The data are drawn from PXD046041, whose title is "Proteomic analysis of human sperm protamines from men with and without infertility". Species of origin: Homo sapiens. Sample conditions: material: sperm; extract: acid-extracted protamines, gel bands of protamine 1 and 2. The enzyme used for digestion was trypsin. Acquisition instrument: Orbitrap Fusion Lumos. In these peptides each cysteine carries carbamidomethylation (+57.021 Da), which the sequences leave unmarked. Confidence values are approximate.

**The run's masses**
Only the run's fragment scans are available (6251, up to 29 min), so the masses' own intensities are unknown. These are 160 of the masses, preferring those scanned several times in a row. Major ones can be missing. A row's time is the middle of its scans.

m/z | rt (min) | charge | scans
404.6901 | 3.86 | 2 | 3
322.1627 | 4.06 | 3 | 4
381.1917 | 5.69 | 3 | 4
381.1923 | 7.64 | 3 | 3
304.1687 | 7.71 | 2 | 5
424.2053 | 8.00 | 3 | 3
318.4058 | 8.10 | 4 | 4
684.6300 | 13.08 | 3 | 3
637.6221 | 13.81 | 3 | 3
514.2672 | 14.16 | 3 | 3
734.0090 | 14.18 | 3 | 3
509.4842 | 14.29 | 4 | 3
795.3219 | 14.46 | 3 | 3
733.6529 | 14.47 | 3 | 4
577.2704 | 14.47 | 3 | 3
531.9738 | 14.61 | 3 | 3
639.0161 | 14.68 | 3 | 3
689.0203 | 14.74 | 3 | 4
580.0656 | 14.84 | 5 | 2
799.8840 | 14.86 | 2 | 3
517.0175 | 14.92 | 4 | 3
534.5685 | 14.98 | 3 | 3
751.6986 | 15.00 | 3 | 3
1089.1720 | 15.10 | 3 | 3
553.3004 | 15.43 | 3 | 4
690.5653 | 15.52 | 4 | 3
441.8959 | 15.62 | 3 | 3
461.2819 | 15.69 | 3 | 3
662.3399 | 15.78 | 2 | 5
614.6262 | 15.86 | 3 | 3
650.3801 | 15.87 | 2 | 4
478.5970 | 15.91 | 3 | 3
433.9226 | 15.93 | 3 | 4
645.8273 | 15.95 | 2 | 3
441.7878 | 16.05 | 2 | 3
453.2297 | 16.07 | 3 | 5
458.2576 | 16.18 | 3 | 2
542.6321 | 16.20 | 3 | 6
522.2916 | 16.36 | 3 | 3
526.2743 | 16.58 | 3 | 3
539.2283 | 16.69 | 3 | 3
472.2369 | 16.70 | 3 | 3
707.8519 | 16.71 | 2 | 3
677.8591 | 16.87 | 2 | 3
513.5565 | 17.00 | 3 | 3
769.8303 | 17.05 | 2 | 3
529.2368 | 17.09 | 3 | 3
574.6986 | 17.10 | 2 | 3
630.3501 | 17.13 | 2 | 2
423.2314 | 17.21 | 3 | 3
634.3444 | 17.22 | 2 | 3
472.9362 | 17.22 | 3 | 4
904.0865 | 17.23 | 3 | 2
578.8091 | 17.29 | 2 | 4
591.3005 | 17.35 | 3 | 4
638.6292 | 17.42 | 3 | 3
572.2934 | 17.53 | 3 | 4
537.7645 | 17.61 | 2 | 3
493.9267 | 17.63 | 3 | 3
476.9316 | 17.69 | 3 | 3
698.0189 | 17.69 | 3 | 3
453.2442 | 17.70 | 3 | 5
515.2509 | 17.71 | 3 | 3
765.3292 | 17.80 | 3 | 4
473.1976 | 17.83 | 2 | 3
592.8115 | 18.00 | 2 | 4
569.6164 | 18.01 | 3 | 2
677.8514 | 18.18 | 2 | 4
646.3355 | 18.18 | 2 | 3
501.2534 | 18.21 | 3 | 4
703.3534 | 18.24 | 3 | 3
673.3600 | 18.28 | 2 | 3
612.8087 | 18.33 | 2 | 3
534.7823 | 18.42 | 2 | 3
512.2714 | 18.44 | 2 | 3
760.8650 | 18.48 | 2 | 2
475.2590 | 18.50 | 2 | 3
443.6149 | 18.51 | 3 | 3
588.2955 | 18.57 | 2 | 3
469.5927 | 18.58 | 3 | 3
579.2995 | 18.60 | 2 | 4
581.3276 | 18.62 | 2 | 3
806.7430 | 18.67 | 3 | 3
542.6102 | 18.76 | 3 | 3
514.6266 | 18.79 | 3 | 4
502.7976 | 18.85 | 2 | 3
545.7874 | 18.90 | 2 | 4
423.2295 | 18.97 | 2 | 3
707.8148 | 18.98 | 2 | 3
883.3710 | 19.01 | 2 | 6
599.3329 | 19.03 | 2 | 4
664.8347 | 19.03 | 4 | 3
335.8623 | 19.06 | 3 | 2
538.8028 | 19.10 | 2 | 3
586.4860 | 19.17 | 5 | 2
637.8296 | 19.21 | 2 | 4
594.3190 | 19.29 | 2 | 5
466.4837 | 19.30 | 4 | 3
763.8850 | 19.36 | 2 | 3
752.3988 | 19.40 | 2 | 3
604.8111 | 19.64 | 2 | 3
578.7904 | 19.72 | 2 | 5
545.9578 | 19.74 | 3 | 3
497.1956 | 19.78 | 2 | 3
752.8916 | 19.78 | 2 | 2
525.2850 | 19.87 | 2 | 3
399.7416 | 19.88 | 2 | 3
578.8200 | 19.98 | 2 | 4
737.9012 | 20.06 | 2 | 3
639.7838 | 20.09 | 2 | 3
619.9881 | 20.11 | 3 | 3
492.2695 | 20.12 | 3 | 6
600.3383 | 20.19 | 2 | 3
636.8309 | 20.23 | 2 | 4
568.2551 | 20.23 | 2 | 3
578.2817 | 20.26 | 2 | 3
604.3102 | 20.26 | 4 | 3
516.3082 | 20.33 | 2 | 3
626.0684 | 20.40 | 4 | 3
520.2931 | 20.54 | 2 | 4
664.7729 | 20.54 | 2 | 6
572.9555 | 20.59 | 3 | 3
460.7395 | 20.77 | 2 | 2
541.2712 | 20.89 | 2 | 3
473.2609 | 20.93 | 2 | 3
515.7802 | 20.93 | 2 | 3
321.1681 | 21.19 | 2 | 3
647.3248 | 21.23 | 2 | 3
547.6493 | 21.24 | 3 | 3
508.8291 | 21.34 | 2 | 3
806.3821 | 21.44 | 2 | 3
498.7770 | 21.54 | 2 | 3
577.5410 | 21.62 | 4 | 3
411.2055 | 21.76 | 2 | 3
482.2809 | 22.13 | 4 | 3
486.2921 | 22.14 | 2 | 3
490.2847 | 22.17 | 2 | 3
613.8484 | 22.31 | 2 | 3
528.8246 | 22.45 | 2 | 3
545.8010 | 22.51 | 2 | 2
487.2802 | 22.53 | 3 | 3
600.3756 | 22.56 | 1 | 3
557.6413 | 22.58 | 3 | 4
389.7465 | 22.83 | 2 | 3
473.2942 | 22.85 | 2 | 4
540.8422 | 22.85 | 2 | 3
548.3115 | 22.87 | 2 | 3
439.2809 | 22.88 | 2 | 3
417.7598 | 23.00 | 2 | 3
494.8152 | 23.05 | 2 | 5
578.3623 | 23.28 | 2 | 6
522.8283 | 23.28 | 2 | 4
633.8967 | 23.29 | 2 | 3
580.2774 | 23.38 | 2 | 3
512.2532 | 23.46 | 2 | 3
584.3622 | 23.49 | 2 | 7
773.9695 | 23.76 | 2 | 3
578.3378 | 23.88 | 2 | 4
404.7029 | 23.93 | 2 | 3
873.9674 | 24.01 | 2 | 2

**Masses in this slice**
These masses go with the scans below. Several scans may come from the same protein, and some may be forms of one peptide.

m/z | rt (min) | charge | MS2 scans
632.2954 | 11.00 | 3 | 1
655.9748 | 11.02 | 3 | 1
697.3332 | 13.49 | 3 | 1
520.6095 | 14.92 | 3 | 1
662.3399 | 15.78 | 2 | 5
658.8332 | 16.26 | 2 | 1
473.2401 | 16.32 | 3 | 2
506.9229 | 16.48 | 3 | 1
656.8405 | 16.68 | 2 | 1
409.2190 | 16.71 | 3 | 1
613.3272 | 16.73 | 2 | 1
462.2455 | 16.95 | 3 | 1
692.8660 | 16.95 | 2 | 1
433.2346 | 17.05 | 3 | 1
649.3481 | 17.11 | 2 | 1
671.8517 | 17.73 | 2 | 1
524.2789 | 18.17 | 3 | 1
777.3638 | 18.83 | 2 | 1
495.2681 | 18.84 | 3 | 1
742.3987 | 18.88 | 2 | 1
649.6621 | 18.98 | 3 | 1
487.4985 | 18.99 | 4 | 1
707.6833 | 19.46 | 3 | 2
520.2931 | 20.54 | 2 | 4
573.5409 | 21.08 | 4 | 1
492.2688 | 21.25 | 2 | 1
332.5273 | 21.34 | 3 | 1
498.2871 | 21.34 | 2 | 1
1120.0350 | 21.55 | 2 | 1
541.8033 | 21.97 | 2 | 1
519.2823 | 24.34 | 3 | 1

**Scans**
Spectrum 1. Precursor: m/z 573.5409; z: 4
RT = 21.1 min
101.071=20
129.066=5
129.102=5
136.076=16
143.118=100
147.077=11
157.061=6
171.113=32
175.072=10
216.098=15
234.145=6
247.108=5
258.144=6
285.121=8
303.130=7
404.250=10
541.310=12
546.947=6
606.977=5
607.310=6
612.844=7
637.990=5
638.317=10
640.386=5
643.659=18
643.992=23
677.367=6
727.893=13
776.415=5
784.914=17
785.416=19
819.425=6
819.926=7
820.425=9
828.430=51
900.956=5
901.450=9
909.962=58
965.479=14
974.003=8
Ion assignments: {"234.145": "y2", "404.250": "y4", "541.310": "y5", "612.844": "y10 2+", "677.367": "y11 2+", "727.893": "y12 2+", "784.914": "y13 2+", "828.430": "y14 2+", "909.962": "y15 2+", "606.977": "y15 3+", "171.113": "b2", "258.144": "b3", "129.102": "y1-H2O", "819.425": "y14-H2O 2+", "900.956": "y15-H2O 2+", "901.450": "y15-NH3 2+", "965.479": "y16-NH3 2+", "143.118": "a2", "147.077": "internal-SS-CO", "157.061": "internal-SS-H2O", "175.072": "internal-SS", "216.098": "internal-SQ", "285.121": "internal-SSQ-H2O", "303.130": "internal-SSQ", "101.071": "immonium Q", "136.076": "immonium Y", "607.310": "y15 3+ isotope", "785.416": "y13 2+ isotope", "819.926": "y14-H2O 2+ isotope", "820.425": "y14-H2O 2+ 2nd isotope"}
Top candidate: GISSQYSNTEERLWVHGLSK
Est. probability: 0.99
Lower-ranked matches: none

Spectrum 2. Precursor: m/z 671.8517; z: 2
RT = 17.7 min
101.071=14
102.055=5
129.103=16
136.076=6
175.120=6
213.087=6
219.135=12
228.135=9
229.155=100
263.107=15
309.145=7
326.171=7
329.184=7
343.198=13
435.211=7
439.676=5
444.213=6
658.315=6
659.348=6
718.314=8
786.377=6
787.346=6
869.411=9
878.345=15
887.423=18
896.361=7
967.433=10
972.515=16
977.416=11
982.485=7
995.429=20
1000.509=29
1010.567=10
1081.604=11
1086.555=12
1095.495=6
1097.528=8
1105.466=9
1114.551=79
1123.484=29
Ion assignments: {"229.155": "y2", "343.198": "y3", "658.315": "b6", "786.377": "b7", "887.423": "b8", "444.213": "b8 2+", "1000.509": "b9", "1114.551": "b10", "326.171": "y3-NH3", "869.411": "b8-H2O", "435.211": "b8-H2O 2+", "1097.528": "b10-NH3", "972.515": "a9", "1086.555": "a10", "228.135": "internal-IN", "329.184": "internal-TIN", "101.071": "immonium Q", "102.055": "immonium E"}
Top candidate: VRDGTEQTINPI
Est. probability: 0.99
Lower-ranked matches: none

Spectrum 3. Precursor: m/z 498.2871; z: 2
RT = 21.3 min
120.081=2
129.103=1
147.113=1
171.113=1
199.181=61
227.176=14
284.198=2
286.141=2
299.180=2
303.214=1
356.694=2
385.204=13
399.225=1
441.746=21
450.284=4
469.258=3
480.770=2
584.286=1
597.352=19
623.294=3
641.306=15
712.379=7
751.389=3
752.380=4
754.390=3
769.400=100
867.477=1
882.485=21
Ion assignments: {"147.113": "y1", "303.214": "y2", "450.284": "y3", "597.352": "y4", "299.180": "y4 2+", "712.379": "y5", "356.694": "y5 2+", "769.400": "y6", "385.204": "y6 2+", "882.485": "y7", "441.746": "y7 2+", "227.176": "b2", "284.198": "b3", "399.225": "b4", "129.103": "y1-H2O", "751.389": "y6-H2O", "752.380": "y6-NH3", "199.181": "a2", "171.113": "internal-LG", "286.141": "internal-LGD", "120.081": "immonium F"}
Top candidate: LLGDFFRK
Est. probability: 0.99
Lower-ranked matches: none

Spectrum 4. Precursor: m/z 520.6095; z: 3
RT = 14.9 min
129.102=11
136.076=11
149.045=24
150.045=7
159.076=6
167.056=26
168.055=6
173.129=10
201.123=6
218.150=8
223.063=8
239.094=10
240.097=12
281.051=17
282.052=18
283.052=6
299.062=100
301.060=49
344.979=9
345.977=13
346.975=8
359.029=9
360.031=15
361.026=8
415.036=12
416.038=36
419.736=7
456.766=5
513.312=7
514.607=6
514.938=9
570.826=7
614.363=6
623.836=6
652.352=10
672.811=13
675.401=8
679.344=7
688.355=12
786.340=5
Ion assignments: {"614.363": "y5", "456.766": "y8 2+", "513.312": "y9 2+", "570.826": "y10 2+", "652.352": "y11 2+", "129.102": "y1-H2O", "240.097": "b2-NH3", "514.607": "prec-H2O 3+", "514.938": "prec-NH3 3+", "136.076": "immonium Y"}
Top candidate: QQYDLNALHKTTK
Est. probability: 0.80
Lower-ranked matches: something else (prob. 0.20)

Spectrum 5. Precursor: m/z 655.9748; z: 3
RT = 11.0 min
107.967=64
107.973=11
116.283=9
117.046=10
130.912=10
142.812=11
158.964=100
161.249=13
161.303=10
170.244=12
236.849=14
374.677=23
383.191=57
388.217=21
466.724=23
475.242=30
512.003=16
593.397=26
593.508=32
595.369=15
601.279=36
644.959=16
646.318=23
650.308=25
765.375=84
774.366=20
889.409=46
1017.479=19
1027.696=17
Ion assignments: {"388.217": "y4", "475.242": "y5", "646.318": "y7", "774.366": "y8", "889.409": "y9", "1017.479": "y10", "601.279": "y12 2+", "765.375": "b7", "383.191": "b7 2+", "374.677": "b7-NH3 2+", "466.724": "b9-NH3 2+", "650.308": "prec-NH3 3+"}
Top candidate: AHRGTQNPSQDQGNSPSGK
Est. probability: 0.90
Lower-ranked matches: none

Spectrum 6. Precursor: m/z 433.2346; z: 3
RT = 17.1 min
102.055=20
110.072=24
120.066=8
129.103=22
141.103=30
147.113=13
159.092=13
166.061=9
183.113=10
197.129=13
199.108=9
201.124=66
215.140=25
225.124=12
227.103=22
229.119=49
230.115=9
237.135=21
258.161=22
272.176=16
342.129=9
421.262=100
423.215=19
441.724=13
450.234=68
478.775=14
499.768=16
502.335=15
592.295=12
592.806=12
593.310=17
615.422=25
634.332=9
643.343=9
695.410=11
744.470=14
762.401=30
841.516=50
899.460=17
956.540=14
Ion assignments: {"120.066": "y1", "592.295": "y5", "762.401": "y7", "899.460": "y8", "450.234": "y8 2+", "499.768": "y9 2+", "592.806": "y10 2+", "102.055": "y1-H2O", "230.115": "y2-H2O", "441.724": "y8-NH3 2+", "272.176": "a2", "423.215": "internal-WVH", "110.072": "immonium H", "159.092": "immonium W", "593.310": "y10 2+ isotope"}
Top candidate: LWVHGLSKEQT
Est. probability: 0.99
Lower-ranked matches: none

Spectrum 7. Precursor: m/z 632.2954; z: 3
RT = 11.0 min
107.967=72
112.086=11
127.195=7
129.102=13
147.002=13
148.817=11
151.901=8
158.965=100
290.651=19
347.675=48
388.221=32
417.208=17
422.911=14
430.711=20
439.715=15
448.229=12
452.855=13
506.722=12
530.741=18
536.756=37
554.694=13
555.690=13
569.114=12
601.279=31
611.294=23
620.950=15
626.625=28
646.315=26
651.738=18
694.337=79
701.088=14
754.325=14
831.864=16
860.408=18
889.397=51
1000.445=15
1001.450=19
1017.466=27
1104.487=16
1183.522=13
Relative to scan 5, the neutral mass is about 71.04 Da lighter. Recurring here: that scan's y4, y7, y9, y10 and y12 2+. Shifted by that mass, divided by the ion's charge: that scan's b7 to 694.337 (b6 here), b7 2+ to 347.675 (b6 2+ here).
Ion assignments: {"388.221": "y4", "646.315": "y7", "889.397": "y9", "1017.466": "y10", "1104.487": "y11", "601.279": "y12 2+", "290.651": "b5 2+", "694.337": "b6", "347.675": "b6 2+", "439.715": "b8 2+", "754.325": "b14 2+", "129.102": "y1-H2O", "1000.445": "y10-NH3", "1183.522": "y12-H2O", "860.408": "b8-H2O", "430.711": "b8-H2O 2+", "626.625": "prec-NH3 3+", "112.086": "immonium R-NH3", "1001.450": "y10-NH3 isotope"}
Top candidate: HRGTQNPSQDQGNSPSGK
Est. probability: 0.90
Lower-ranked matches: none

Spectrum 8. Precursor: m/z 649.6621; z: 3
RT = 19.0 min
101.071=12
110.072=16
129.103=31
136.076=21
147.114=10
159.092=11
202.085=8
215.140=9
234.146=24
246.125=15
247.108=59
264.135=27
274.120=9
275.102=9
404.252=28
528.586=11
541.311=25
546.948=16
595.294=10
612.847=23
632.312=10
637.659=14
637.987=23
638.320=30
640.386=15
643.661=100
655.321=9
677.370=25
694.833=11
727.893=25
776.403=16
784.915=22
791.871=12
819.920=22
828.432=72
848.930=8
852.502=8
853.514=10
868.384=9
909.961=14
Relative to scan 1, this peptide measures about 344.17 Da lighter. Shared peaks include that scan's y4, y5, y10 2+, y11 2+, y12 2+, y13 2+, y14 2+ and y15 2+.
Ion assignments: {"147.114": "y1", "234.146": "y2", "404.252": "y4", "541.311": "y5", "640.386": "y6", "612.847": "y10 2+", "677.370": "y11 2+", "727.893": "y12 2+", "784.915": "y13 2+", "828.432": "y14 2+", "909.961": "y15 2+", "129.103": "y1-H2O", "776.403": "y13-NH3 2+", "819.920": "y14-NH3 2+", "274.120": "b2-H2O", "275.102": "b2-NH3", "694.833": "b11-H2O 2+", "791.871": "b13-H2O 2+", "101.071": "a1", "264.135": "a2", "643.661": "prec-H2O 3+", "202.085": "internal-SN", "110.072": "immonium H", "136.076": "immonium Y", "159.092": "immonium W"}
Top candidate: QYSNTEERLWVHGLSK
Est. probability: 0.99
Lower-ranked matches: none

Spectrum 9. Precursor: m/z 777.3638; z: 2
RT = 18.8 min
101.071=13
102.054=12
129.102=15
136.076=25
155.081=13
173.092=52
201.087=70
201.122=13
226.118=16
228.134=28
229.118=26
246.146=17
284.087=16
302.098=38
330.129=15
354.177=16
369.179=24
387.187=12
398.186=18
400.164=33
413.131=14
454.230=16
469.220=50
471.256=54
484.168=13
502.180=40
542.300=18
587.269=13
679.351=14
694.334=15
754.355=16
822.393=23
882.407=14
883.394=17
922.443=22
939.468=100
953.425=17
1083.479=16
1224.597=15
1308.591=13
Ion assignments: {"246.146": "y2", "471.256": "y4", "542.300": "y5", "679.351": "y6", "939.468": "y8", "1224.597": "y11", "201.087": "b2", "330.129": "b3", "502.180": "b5", "1083.479": "b10", "1308.591": "b12", "228.134": "y2-H2O", "229.118": "y2-NH3", "454.230": "y4-NH3", "922.443": "y8-NH3", "484.168": "b5-H2O", "173.092": "a2", "226.118": "internal-PQ", "284.087": "internal-EGD-H2O", "302.098": "internal-EGD", "354.177": "internal-PQQ", "398.186": "internal-PYH", "469.220": "internal-PYHA", "694.334": "internal-PYHAPQ", "101.071": "immonium Q", "102.054": "immonium E", "136.076": "immonium Y"}
Top candidate: AEEGDIPYHAPQQV
Est. probability: 0.99
Lower-ranked matches: none

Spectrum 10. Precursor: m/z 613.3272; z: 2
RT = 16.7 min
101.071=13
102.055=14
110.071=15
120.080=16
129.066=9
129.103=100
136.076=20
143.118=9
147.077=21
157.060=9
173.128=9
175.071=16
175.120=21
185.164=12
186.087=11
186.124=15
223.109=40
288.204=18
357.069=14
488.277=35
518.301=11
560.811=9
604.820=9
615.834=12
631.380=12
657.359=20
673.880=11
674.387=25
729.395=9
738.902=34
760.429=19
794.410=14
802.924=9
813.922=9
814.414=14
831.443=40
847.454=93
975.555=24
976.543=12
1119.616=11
Ion assignments: {"175.120": "y1", "288.204": "y2", "518.301": "y4", "631.380": "y5", "760.429": "y6", "847.454": "y7", "975.555": "y8", "488.277": "y8 2+", "560.811": "y9-H2O 2+", "223.109": "a2", "604.820": "prec-NH3 2+", "102.055": "immonium E", "136.076": "immonium Y"}
Top candidate: SYKSEITELR
Est. probability: 0.99
Lower-ranked matches: none

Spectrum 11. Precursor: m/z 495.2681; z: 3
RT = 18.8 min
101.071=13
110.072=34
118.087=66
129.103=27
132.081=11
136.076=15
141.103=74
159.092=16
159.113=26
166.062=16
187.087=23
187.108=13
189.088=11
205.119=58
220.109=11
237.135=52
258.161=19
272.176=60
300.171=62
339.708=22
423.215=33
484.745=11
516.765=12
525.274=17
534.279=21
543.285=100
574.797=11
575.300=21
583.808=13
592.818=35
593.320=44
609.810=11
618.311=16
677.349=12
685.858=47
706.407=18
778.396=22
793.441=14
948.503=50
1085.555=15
Against scan 6, this peptide measures about 186.10 Da heavier. Moved by the same mass, divided by the ion's charge: scan 6's y5 to 778.396 (y7 here), y7 to 948.503 (y9 here), y8 to 1085.555 (y10 here), y8 2+ to 543.285 (y10 2+ here), y9 2+ to 592.818 (y11 2+ here).
Ion assignments: {"118.087": "y1", "205.119": "y2", "778.396": "y7", "948.503": "y9", "1085.555": "y10", "543.285": "y10 2+", "592.818": "y11 2+", "685.858": "y12 2+", "300.171": "b2", "593.320": "b5", "706.407": "b6", "793.441": "b7", "187.108": "y2-H2O", "534.279": "y10-H2O 2+", "583.808": "y11-H2O 2+", "677.349": "y12-NH3 2+", "272.176": "a2", "189.088": "internal-TS", "237.135": "internal-VH", "423.215": "internal-WVH", "101.071": "immonium Q", "110.072": "immonium H", "159.092": "immonium W"}
Top candidate: LWVHGLSKEQTSV
Est. probability: 0.99
Lower-ranked matches: none

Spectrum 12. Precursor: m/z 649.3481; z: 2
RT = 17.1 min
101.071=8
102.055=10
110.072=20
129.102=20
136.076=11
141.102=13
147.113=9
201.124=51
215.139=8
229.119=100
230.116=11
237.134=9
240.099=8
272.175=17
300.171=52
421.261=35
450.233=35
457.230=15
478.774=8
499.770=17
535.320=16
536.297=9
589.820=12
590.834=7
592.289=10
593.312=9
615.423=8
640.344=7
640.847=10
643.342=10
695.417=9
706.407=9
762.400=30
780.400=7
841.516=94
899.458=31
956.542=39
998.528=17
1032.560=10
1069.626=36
Same neutral mass as scan 6, at another charge and at about the same time. The peaks in common include that scan's y5, y7, y8, y8 2+ and y9 2+.
Ion assignments: {"592.289": "y5", "762.400": "y7", "899.458": "y8", "450.233": "y8 2+", "998.528": "y9", "499.770": "y9 2+", "300.171": "b2", "536.297": "b4", "706.407": "b6", "589.820": "b10 2+", "102.055": "y1-H2O", "230.116": "y2-H2O", "1032.560": "b9-H2O", "272.175": "a2", "640.344": "prec-H2O 2+", "101.071": "immonium Q", "110.072": "immonium H", "640.847": "prec-H2O 2+ isotope"}
Top candidate: LWVHGLSKEQT
Est. probability: 0.99
Lower-ranked matches: none

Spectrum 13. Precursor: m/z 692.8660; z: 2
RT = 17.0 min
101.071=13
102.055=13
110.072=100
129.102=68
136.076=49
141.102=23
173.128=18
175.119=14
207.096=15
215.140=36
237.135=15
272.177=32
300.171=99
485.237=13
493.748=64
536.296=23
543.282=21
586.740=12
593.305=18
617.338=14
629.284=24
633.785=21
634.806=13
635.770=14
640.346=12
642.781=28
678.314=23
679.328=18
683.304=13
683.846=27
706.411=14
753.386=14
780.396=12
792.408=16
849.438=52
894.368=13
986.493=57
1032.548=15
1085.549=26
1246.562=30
Relative to scan 6, this peptide measures about 87.04 Da heavier. Moved by the same mass, divided by the ion's charge: scan 6's y1 to 207.096 (y2 here), y5 to 679.328 (y6 here), y7 to 849.438 (y8 here), y8 to 986.493 (y9 here), y8 2+ to 493.748 (y9 2+ here).
Ion assignments: {"207.096": "y2", "679.328": "y6", "792.408": "y7", "849.438": "y8", "986.493": "y9", "493.748": "y9 2+", "1085.549": "y10", "543.282": "y10 2+", "300.171": "b2", "536.296": "b4", "706.411": "b6", "640.346": "b11 2+", "485.237": "y9-NH3 2+", "1032.548": "b9-H2O", "272.177": "a2", "683.846": "prec-H2O 2+", "237.135": "internal-VH", "101.071": "immonium Q", "102.055": "immonium E", "110.072": "immonium H"}
Top candidate: LWVHGLSKEQTS
Est. probability: 0.99
Lower-ranked matches: none

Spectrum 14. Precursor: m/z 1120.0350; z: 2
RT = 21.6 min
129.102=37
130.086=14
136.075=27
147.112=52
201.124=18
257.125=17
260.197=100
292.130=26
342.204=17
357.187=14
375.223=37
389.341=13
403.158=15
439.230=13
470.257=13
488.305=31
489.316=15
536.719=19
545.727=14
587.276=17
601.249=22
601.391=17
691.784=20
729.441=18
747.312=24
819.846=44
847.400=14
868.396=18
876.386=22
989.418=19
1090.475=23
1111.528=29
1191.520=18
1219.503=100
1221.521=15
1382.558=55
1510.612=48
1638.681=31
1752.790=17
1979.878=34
Ion assignments: {"147.112": "y1", "260.197": "y2", "375.223": "y3", "488.305": "y4", "601.391": "y5", "729.441": "y6", "357.187": "b3", "587.276": "b5", "747.312": "b6", "989.418": "b8", "1090.475": "b9", "545.727": "b9 2+", "1219.503": "b10", "1382.558": "b11", "691.784": "b11 2+", "1510.612": "b12", "1638.681": "b13", "819.846": "b13 2+", "876.386": "b14 2+", "1979.878": "b16", "129.102": "y1-H2O", "130.086": "y1-NH3", "536.719": "b9-H2O 2+", "601.249": "b10-H2O 2+", "1111.528": "prec-NH3 2+", "257.125": "internal-QQ", "292.130": "internal-YQ", "342.204": "internal-LLD", "470.257": "internal-QLLD", "136.075": "immonium Y"}
Top candidate: RAETECQNTEYQQLLDIK
Est. probability: 0.99
Lower-ranked matches: none

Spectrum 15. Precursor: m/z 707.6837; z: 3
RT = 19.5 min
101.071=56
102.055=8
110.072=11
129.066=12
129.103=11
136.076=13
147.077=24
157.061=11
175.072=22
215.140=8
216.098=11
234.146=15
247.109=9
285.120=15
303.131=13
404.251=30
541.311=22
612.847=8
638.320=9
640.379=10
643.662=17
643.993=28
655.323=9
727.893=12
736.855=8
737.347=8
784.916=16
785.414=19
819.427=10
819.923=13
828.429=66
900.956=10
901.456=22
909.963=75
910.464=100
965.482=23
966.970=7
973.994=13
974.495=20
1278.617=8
Against scan 1, this peptide measures about 170.11 Da lighter. Shared peaks include scan 1's y2, y4, y5, y10 2+, y12 2+, y13 2+, y14 2+ and y15 2+.
Ion assignments: {"234.146": "y2", "404.251": "y4", "541.311": "y5", "640.379": "y6", "612.847": "y10 2+", "727.893": "y12 2+", "784.916": "y13 2+", "828.429": "y14 2+", "909.963": "y15 2+", "973.994": "y16 2+", "175.072": "b2", "303.131": "b3", "129.103": "y1-H2O", "819.427": "y14-H2O 2+", "819.923": "y14-NH3 2+", "900.956": "y15-H2O 2+", "901.456": "y15-NH3 2+", "965.482": "y16-NH3 2+", "157.061": "b2-H2O", "285.120": "b3-H2O", "147.077": "a2", "216.098": "internal-SQ", "101.071": "immonium Q", "102.055": "immonium E", "110.072": "immonium H", "136.076": "immonium Y", "785.414": "y13 2+ isotope", "910.464": "y15 2+ isotope", "974.495": "y16 2+ isotope"}
Top candidate: SSQYSNTEERLWVHGLSK
Est. probability: 0.99
Lower-ranked matches: none

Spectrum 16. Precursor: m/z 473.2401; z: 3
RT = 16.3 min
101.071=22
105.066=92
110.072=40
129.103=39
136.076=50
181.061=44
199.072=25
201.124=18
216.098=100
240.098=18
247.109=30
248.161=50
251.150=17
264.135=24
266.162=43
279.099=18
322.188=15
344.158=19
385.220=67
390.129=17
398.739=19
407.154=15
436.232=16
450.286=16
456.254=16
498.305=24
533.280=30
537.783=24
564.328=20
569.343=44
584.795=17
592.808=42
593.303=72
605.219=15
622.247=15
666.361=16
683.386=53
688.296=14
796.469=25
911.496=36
Ion assignments: {"248.161": "y2", "385.220": "y3", "498.305": "y4", "569.343": "y5", "683.386": "y6", "796.469": "y7", "398.739": "y7 2+", "911.496": "y8", "456.254": "y8 2+", "537.783": "y9 2+", "216.098": "b2", "344.158": "b3", "622.247": "b5", "666.361": "y6-NH3", "592.808": "y10-H2O 2+", "593.303": "y10-NH3 2+", "199.072": "b2-NH3", "605.219": "b5-NH3", "251.150": "internal-LH", "266.162": "internal-HK", "279.099": "internal-YD", "322.188": "internal-ALH", "407.154": "internal-QYD", "436.232": "internal-NALH", "450.286": "internal-ALHK", "101.071": "immonium Q", "110.072": "immonium H", "136.076": "immonium Y"}
Top candidate: SQQYDLNALHKT
Est. probability: 0.99
Lower-ranked matches: none

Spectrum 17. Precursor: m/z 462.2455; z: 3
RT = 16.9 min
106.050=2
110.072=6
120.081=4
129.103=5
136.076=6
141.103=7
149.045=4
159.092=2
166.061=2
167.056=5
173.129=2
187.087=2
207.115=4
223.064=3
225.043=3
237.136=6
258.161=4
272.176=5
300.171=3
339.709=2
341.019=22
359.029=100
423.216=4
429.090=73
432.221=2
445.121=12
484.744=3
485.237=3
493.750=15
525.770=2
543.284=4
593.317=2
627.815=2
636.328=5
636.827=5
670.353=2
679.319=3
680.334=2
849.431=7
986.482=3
Same neutral mass as scan 13, in a different charge state and at about the same time. The peaks in common include scan 13's b2, y6, y8, y9, y9 2+ and y10 2+.
Ion assignments: {"106.050": "y1", "679.319": "y6", "849.431": "y8", "986.482": "y9", "493.750": "y9 2+", "543.284": "y10 2+", "636.328": "y11 2+", "300.171": "b2", "593.317": "b5", "484.744": "y9-H2O 2+", "485.237": "y9-NH3 2+", "627.815": "y11-NH3 2+", "272.176": "a2", "110.072": "immonium H", "159.092": "immonium W", "636.827": "y11 2+ isotope"}
Top candidate: LWVHGLSKEQTS
Est. probability: 0.99
Lower-ranked matches: none

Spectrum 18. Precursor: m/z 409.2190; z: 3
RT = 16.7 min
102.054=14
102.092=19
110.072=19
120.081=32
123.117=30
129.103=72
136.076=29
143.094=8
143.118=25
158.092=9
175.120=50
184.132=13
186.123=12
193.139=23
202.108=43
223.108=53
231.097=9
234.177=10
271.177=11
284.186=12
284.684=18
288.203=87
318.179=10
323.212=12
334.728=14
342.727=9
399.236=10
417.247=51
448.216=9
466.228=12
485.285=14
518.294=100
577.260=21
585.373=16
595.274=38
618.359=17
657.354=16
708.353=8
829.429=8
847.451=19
Same neutral mass as scan 10, in a different charge state and at about the same time. The peaks in common include that scan's y1, y2, y4 and y7.
Ion assignments: {"175.120": "y1", "288.203": "y2", "417.247": "y3", "518.294": "y4", "847.451": "y7", "466.228": "b4", "595.274": "b5", "708.353": "b6", "158.092": "y1-NH3", "271.177": "y2-NH3", "399.236": "y3-H2O", "448.216": "b4-H2O", "577.260": "b5-H2O", "223.108": "a2", "231.097": "internal-TE", "102.054": "immonium E", "136.076": "immonium Y"}
Top candidate: SYKSEITELR
Est. probability: 0.99
Lower-ranked matches: none

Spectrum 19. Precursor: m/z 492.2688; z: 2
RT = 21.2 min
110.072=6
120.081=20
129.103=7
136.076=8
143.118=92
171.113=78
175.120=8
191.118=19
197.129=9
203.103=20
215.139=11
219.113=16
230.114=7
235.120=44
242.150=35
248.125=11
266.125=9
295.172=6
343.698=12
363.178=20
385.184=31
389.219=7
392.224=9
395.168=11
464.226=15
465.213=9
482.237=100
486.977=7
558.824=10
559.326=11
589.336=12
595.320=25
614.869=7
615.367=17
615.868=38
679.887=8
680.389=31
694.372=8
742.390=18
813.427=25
Ion assignments: {"248.125": "y2", "385.184": "y3", "482.237": "y4", "595.320": "y5", "742.390": "y6", "813.427": "y7", "171.113": "b2", "242.150": "b3", "389.219": "b4", "230.114": "y2-H2O", "464.226": "y4-H2O", "465.213": "y4-NH3", "143.118": "a2", "191.118": "internal-AF-CO", "219.113": "internal-AF", "235.120": "internal-PH", "266.125": "internal-HQ", "363.178": "internal-PHQ", "110.072": "immonium H", "120.081": "immonium F"}
Top candidate: GLAFLPHQT
Est. probability: 0.99
Lower-ranked matches: none

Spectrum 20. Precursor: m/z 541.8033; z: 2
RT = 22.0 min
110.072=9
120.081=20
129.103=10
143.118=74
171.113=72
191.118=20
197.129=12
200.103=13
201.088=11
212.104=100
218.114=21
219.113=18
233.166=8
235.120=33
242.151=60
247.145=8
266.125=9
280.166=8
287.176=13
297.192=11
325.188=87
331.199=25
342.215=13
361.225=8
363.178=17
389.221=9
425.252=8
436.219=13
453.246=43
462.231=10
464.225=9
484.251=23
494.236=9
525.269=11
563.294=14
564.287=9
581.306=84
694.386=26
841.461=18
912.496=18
Compared with scan 19, the neutral mass is about 99.07 Da heavier. Shared peaks include scan 19's b2, b3 and b4. Shifted by that mass: that scan's y3 to 484.251 (y4 here), y4 to 581.306 (y5 here), y5 to 694.386 (y6 here), y6 to 841.461 (y7 here), y7 to 912.496 (y8 here).
Ion assignments: {"484.251": "y4", "581.306": "y5", "694.386": "y6", "841.461": "y7", "912.496": "y8", "171.113": "b2", "242.151": "b3", "389.221": "b4", "563.294": "y5-H2O", "143.118": "a2", "361.225": "a4", "191.118": "internal-AF-CO", "219.113": "internal-AF", "235.120": "internal-PH", "266.125": "internal-HQ", "363.178": "internal-PHQ", "464.225": "internal-PHQT", "110.072": "immonium H", "120.081": "immonium F"}
Top candidate: GLAFLPHQTV
Est. probability: 0.99
Lower-ranked matches: none

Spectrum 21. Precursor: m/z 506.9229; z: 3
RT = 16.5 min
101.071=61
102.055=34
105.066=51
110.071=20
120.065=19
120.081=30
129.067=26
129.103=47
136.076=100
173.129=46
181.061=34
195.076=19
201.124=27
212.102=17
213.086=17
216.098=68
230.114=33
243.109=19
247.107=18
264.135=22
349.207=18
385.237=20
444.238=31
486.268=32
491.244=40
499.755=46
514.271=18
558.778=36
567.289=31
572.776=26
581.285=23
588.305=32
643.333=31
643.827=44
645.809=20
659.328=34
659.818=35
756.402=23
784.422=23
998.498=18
Relative to scan 16, the neutral mass is about 101.05 Da heavier. The peaks in common include scan 16's b2. Moved by the same mass, divided by the ion's charge: that scan's y2 to 349.207 (y3 here), y3 to 486.268 (y4 here), y6 to 784.422 (y7 here), y9 2+ to 588.305 (y10 2+ here).
Ion assignments: {"120.065": "y1", "349.207": "y3", "486.268": "y4", "784.422": "y7", "588.305": "y10 2+", "216.098": "b2", "102.055": "y1-H2O", "643.333": "y11-H2O 2+", "643.827": "y11-NH3 2+", "101.071": "immonium Q", "110.071": "immonium H", "136.076": "immonium Y"}
Top candidate: SQQYDLNALHKTT
Est. probability: 0.99
Lower-ranked matches: none

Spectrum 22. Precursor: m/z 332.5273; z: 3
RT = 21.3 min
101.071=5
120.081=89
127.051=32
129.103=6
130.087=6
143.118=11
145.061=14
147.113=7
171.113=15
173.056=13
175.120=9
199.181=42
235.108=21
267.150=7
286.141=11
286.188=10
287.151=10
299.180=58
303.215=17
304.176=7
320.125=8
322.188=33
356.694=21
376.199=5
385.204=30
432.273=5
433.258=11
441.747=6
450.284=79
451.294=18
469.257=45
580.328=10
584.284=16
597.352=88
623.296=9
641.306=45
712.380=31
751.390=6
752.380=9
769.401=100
Same neutral mass as scan 3, in a different charge state and at about the same time. Recurring here: scan 3's y3, y4, y4 2+, y5, y5 2+, y6, y6 2+ and y7 2+.
Ion assignments: {"147.113": "y1", "303.215": "y2", "450.284": "y3", "597.352": "y4", "299.180": "y4 2+", "712.380": "y5", "356.694": "y5 2+", "769.401": "y6", "385.204": "y6 2+", "441.747": "y7 2+", "129.103": "y1-H2O", "130.087": "y1-NH3", "286.188": "y2-NH3", "432.273": "y3-H2O", "433.258": "y3-NH3", "580.328": "y4-NH3", "751.390": "y6-H2O", "752.380": "y6-NH3", "376.199": "y6-H2O 2+", "199.181": "a2", "143.118": "internal-LG-CO", "145.061": "internal-GD-CO", "171.113": "internal-LG", "173.056": "internal-GD", "286.141": "internal-LGD", "304.176": "internal-FR", "320.125": "internal-GDF", "120.081": "immonium F"}
Top candidate: LLGDFFRK
Est. probability: 0.99
Lower-ranked matches: none

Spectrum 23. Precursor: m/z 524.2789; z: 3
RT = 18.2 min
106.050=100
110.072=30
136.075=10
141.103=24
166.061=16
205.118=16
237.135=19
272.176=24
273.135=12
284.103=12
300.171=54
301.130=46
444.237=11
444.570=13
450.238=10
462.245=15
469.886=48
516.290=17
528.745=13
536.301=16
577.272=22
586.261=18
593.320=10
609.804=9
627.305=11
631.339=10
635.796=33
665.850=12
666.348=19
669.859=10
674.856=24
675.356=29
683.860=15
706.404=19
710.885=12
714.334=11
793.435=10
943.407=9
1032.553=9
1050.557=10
Against scan 11, this peptide measures about 87.03 Da heavier. Recurring here: that scan's b2, b5, b6 and b7. Shifted by that mass: that scan's y1 to 205.118 (y2 here).
Ion assignments: {"106.050": "y1", "205.118": "y2", "300.171": "b2", "536.301": "b4", "593.320": "b5", "706.404": "b6", "793.435": "b7", "683.860": "b12 2+", "631.339": "b11-H2O 2+", "674.856": "b12-H2O 2+", "272.176": "a2", "237.135": "internal-VH", "110.072": "immonium H", "675.356": "b12-H2O 2+ isotope"}
Top candidate: LWVHGLSKEQTSVS
Est. probability: 0.99
Lower-ranked matches: none

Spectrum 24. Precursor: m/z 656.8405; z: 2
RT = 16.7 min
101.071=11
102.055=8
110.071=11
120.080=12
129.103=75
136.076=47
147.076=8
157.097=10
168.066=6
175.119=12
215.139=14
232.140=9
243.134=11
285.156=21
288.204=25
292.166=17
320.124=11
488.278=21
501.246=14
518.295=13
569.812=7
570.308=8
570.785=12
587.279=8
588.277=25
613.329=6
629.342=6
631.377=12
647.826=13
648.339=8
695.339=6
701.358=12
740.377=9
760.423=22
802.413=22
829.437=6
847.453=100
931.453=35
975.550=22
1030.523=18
Against scan 10, this peptide measures about 87.03 Da heavier. The peaks in common include scan 10's y1, y2, y4, y5, y6, y7, y8 and y8 2+.
Ion assignments: {"175.119": "y1", "288.204": "y2", "518.295": "y4", "631.377": "y5", "760.423": "y6", "847.453": "y7", "975.550": "y8", "488.278": "y8 2+", "569.812": "y9 2+", "613.329": "y10 2+", "829.437": "y7-H2O", "320.124": "b3-H2O", "147.076": "a2", "215.139": "internal-IT", "243.134": "internal-EI", "292.166": "internal-YK", "102.055": "immonium E", "136.076": "immonium Y"}
Top candidate: SSYKSEITELR
Est. probability: 0.99
Lower-ranked matches: none

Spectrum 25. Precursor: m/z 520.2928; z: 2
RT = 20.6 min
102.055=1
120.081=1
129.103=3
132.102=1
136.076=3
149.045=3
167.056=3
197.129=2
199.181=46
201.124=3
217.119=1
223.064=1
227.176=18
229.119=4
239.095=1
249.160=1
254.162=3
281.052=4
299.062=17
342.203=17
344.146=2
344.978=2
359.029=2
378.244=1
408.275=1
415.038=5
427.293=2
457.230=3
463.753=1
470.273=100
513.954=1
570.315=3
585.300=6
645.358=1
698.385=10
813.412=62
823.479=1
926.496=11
Ion assignments: {"217.119": "y2", "470.273": "y4", "585.300": "y5", "698.385": "y6", "813.412": "y7", "926.496": "y8", "463.753": "y8 2+", "227.176": "b2", "342.203": "b3", "570.315": "b5", "102.055": "y1-H2O", "199.181": "a2", "201.124": "internal-LD-CO", "229.119": "internal-LD", "254.162": "internal-PR", "344.146": "internal-DLD", "457.230": "internal-LDLD"}
Top candidate: LLDLDPRPT
Est. probability: 0.99
Lower-ranked matches: none

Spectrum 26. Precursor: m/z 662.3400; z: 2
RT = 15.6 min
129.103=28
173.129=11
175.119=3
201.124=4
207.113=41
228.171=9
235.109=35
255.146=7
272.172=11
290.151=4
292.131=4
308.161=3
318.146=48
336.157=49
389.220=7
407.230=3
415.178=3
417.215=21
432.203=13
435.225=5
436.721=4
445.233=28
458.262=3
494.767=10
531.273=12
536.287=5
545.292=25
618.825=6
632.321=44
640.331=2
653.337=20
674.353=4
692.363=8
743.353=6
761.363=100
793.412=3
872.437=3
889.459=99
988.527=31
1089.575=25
Ion assignments: {"175.119": "y1", "272.172": "y2", "432.203": "y3", "531.273": "y4", "632.321": "y5", "761.363": "y6", "889.459": "y7", "445.233": "y7 2+", "988.527": "y8", "494.767": "y8 2+", "1089.575": "y9", "545.292": "y9 2+", "618.825": "y10 2+", "235.109": "b2", "336.157": "b3", "435.225": "b4", "692.363": "b6", "793.412": "b7", "255.146": "y2-NH3", "415.178": "y3-NH3", "743.353": "y6-H2O", "872.437": "y7-NH3", "436.721": "y7-NH3 2+", "536.287": "y9-H2O 2+", "318.146": "b3-H2O", "417.215": "b4-H2O", "674.353": "b6-H2O", "207.113": "a2", "308.161": "a3", "407.230": "a4", "653.337": "prec-H2O 2+", "173.129": "internal-TV-CO", "201.124": "internal-TV", "228.171": "internal-VK", "458.262": "internal-TVKE"}
Top candidate: SFTVKETVCPR
Est. probability: 0.99
Lower-ranked matches: none

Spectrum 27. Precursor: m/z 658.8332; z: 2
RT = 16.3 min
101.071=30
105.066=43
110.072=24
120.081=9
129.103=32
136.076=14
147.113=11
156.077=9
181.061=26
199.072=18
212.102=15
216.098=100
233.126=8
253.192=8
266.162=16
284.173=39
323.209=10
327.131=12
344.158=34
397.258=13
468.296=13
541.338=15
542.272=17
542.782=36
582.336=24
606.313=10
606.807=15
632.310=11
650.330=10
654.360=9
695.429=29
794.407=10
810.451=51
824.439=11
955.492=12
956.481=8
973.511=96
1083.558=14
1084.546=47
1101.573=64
Compared with scan 16, the neutral mass is about 101.05 Da lighter. Recurring here: scan 16's b2 and b3. Moved by the same mass: scan 16's y2 to 147.113 (y1 here), y3 to 284.173 (y2 here), y4 to 397.258 (y3 here), y5 to 468.296 (y4 here), y6 to 582.336 (y5 here).
Ion assignments: {"147.113": "y1", "284.173": "y2", "397.258": "y3", "468.296": "y4", "582.336": "y5", "695.429": "y6", "810.451": "y7", "973.511": "y8", "1101.573": "y9", "216.098": "b2", "344.158": "b3", "129.103": "y1-H2O", "266.162": "y2-H2O", "955.492": "y8-H2O", "956.481": "y8-NH3", "1083.558": "y9-H2O", "1084.546": "y9-NH3", "542.782": "y9-NH3 2+", "606.313": "y10-H2O 2+", "606.807": "y10-NH3 2+", "199.072": "b2-NH3", "327.131": "b3-NH3", "650.330": "prec-NH3 2+", "101.071": "immonium Q", "110.072": "immonium H", "136.076": "immonium Y"}
Top candidate: SQQYDLNALHK
Est. probability: 0.99
Lower-ranked matches: none

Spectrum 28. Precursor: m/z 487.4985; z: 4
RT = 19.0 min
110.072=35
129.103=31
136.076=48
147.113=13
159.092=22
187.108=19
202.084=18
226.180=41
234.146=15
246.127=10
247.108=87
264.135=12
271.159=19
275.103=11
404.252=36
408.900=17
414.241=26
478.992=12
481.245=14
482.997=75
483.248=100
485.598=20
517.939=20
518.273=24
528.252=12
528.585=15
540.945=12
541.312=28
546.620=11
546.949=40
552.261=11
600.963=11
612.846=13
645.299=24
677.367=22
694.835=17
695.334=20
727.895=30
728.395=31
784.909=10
The same neutral mass as scan 8, in a different charge state and at about the same time. Shared peaks include scan 8's y1, y2, y4, y5, y10 2+, y11 2+, y12 2+ and y13 2+.
Ion assignments: {"147.113": "y1", "234.146": "y2", "404.252": "y4", "541.312": "y5", "271.159": "y5 2+", "612.846": "y10 2+", "408.900": "y10 3+", "677.367": "y11 2+", "727.895": "y12 2+", "485.598": "y12 3+", "784.909": "y13 2+", "600.963": "b15 3+", "129.103": "y1-H2O", "275.103": "b2-NH3", "552.261": "b9-H2O 2+", "645.299": "b10-H2O 2+", "694.835": "b11-H2O 2+", "695.334": "b11-NH3 2+", "264.135": "a2", "482.997": "prec-H2O 4+", "483.248": "prec-NH3 4+", "202.084": "internal-SN", "110.072": "immonium H", "136.076": "immonium Y", "159.092": "immonium W", "728.395": "y12 2+ isotope"}
Top candidate: QYSNTEERLWVHGLSK
Est. probability: 0.99
Lower-ranked matches: none

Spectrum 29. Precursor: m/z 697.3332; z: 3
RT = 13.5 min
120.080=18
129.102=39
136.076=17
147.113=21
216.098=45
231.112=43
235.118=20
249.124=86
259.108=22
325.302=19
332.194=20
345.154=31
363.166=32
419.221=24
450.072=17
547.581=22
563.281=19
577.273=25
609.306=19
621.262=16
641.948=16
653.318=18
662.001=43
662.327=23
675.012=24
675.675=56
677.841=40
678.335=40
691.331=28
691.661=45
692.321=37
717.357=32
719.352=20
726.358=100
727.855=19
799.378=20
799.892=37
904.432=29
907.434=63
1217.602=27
Ion assignments: {"147.113": "y1", "332.194": "y3", "419.221": "y4", "719.352": "y6", "904.432": "y8", "1217.602": "y11", "609.306": "y11 2+", "677.841": "y12 2+", "726.358": "y13 2+", "799.892": "y14 2+", "907.434": "y16 2+", "129.102": "y1-H2O", "717.357": "y13-H2O 2+", "259.108": "b2-H2O", "621.262": "b5-H2O", "249.124": "a2", "691.331": "prec-H2O 3+", "691.661": "prec-NH3 3+", "216.098": "internal-SQ", "235.118": "internal-PH", "345.154": "internal-FSQ-H2O", "363.166": "internal-FSQ", "120.080": "immonium F", "136.076": "immonium Y"}
Top candidate: EFSQFPHGQKGQHYSGQK
Est. probability: 0.99
Lower-ranked matches: none

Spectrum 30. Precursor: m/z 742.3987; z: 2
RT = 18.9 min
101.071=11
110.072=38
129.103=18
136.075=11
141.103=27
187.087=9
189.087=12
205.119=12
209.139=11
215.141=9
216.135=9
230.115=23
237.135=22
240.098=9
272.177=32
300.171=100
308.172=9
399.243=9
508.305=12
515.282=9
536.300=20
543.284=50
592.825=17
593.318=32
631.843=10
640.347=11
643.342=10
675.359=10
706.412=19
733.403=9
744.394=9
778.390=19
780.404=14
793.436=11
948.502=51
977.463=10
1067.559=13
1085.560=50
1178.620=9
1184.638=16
The same neutral mass as scan 11, in a different charge state and at about the same time. Shared peaks include that scan's b6, b7, y2, y7, y9, y10, y10 2+ and y11 2+.
Ion assignments: {"205.119": "y2", "778.390": "y7", "948.502": "y9", "1085.560": "y10", "543.284": "y10 2+", "1184.638": "y11", "592.825": "y11 2+", "300.171": "b2", "399.243": "b3", "536.300": "b4", "593.318": "b5", "706.412": "b6", "793.436": "b7", "1178.620": "b10", "640.347": "b11 2+", "1067.559": "y10-H2O", "631.843": "b11-NH3 2+", "675.359": "b12-NH3 2+", "272.177": "a2", "508.305": "a4", "733.403": "prec-H2O 2+", "189.087": "internal-TS", "209.139": "internal-VH-CO", "216.135": "internal-SK", "230.115": "internal-QT", "237.135": "internal-VH", "308.172": "internal-HGL", "101.071": "immonium Q", "110.072": "immonium H"}
Top candidate: LWVHGLSKEQTSV
Est. probability: 0.99
Lower-ranked matches: none

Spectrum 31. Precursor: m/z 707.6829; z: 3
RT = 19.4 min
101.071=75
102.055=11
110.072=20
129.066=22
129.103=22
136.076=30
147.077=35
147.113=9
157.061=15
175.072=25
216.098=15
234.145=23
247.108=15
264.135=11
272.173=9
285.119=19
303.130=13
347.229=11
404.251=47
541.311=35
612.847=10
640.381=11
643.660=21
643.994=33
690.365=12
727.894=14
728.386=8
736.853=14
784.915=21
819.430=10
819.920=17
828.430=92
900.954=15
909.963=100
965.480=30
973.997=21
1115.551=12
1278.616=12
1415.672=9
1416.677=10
Same precursor as scan 15 and at about the same time. Shared peaks include that scan's y5, y6, y10 2+, y12 2+, y13 2+, y14 2+, y15 2+ and y16 2+.
Ion assignments: {"147.113": "y1", "234.145": "y2", "347.229": "y3", "404.251": "y4", "541.311": "y5", "640.381": "y6", "612.847": "y10 2+", "727.894": "y12 2+", "784.915": "y13 2+", "828.430": "y14 2+", "909.963": "y15 2+", "973.997": "y16 2+", "175.072": "b2", "303.130": "b3", "129.103": "y1-H2O", "819.430": "y14-H2O 2+", "819.920": "y14-NH3 2+", "900.954": "y15-H2O 2+", "965.480": "y16-NH3 2+", "157.061": "b2-H2O", "285.119": "b3-H2O", "147.077": "a2", "216.098": "internal-SQ", "101.071": "immonium Q", "102.055": "immonium E", "110.072": "immonium H", "136.076": "immonium Y"}
Top candidate: SSQYSNTEERLWVHGLSK
Est. probability: 0.99
Lower-ranked matches: none

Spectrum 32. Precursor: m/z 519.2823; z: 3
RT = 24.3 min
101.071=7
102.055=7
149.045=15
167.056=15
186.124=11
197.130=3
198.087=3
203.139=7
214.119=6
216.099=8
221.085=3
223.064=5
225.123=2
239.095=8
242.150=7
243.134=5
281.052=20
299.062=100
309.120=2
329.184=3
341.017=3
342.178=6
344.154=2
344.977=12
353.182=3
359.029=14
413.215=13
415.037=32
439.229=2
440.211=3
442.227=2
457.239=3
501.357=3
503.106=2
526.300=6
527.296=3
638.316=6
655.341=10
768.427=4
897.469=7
Ion assignments: {"203.139": "y2", "214.119": "b2", "342.178": "b3", "413.215": "b4", "526.300": "b5", "655.341": "b6", "768.427": "b7", "897.469": "b8", "638.316": "b6-NH3", "186.124": "a2", "329.184": "internal-LQS", "442.227": "internal-QALE", "457.239": "internal-LQSQ", "101.071": "immonium Q", "102.055": "immonium E"}
Top candidate: NVQALEIELQSQLA
Est. probability: 0.99
Lower-ranked matches: none

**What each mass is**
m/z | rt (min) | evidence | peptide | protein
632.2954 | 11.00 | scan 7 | HRGTQNPSQDQGNSPSGK | SEMG1
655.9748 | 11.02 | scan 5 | AHRGTQNPSQDQGNSPSGK | SEMG1
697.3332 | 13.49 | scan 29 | EFSQFPHGQKGQHYSGQK | SEMG1
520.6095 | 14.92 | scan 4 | QQYDLNALHKTTK (uncertain) | SEMG1, if the peptide is right
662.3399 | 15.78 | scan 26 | SFTVKETVCPR | CAMP
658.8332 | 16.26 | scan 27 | SQQYDLNALHK | SEMG1 (or a close relative)
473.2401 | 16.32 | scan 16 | SQQYDLNALHKT | SEMG1
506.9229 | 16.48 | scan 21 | SQQYDLNALHKTT | SEMG1
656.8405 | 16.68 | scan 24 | SSYKSEITELR | KRT10 (or a close relative), a contaminant
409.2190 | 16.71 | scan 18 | SYKSEITELR | KRT10 (or a close relative), a contaminant
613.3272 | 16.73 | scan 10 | SYKSEITELR | KRT10 (or a close relative), a contaminant
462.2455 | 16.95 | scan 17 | LWVHGLSKEQTS | SEMG1
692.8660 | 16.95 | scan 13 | LWVHGLSKEQTS | SEMG1
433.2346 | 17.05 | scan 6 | LWVHGLSKEQT | SEMG1
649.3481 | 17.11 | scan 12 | LWVHGLSKEQT | SEMG1
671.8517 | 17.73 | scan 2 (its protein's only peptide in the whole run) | VRDGTEQTINPI | PRSS37 (rests on one peptide)
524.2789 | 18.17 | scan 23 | LWVHGLSKEQTSVS | SEMG1
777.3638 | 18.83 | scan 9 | AEEGDIPYHAPQQV | IQCN
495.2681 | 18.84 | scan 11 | LWVHGLSKEQTSV | SEMG1
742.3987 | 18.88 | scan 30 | LWVHGLSKEQTSV | SEMG1
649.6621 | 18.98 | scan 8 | QYSNTEERLWVHGLSK | SEMG1
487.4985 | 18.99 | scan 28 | QYSNTEERLWVHGLSK | SEMG1
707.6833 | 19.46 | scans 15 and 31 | SSQYSNTEERLWVHGLSK | SEMG1
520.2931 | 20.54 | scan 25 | LLDLDPRPT | CAMP
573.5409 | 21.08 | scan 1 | GISSQYSNTEERLWVHGLSK | SEMG1
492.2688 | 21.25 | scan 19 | GLAFLPHQT | IQCN
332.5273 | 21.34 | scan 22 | LLGDFFRK | CAMP
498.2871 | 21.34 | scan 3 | LLGDFFRK | CAMP
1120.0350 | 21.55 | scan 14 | RAETECQNTEYQQLLDIK | KRT10 (or a close relative), a contaminant
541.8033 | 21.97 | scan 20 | GLAFLPHQTV | IQCN
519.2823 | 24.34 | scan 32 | NVQALEIELQSQLA | KRT10 (or a close relative), a contaminant

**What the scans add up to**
- Scans 1, 5, 6, 7, 8, 11, 12, 13, 15, 16, 17, 21, 23, 27, 28, 29, 30 and 31: 13 peptides of Semenogelin-1 (SEMG1, P04279). These scans cover residues 35-52, 82-94 and 135-179 of its 462 residues. 1 of the peptides could also come from a close relative. Scan 4 may belong here too.
- Scans 3, 22, 25 and 26: 3 peptides of Cathelicidin antimicrobial peptide (CAMP, P49913). These scans cover residues 58-66, 78-88 and 134-141 of its 170 residues.
- Scans 9, 19 and 20: 3 peptides of IQ domain-containing protein N (IQCN, Q9H0B3). These scans cover residues 158-171 and 234-243 of its 1180 residues.
- Scans 10, 14, 18, 24 and 32: 4 peptides of Keratin, type I cytoskeletal 10 (KRT10, P13645), a common contaminant. These scans cover residues 359-369, 371-384 and 422-439 of its 584 residues.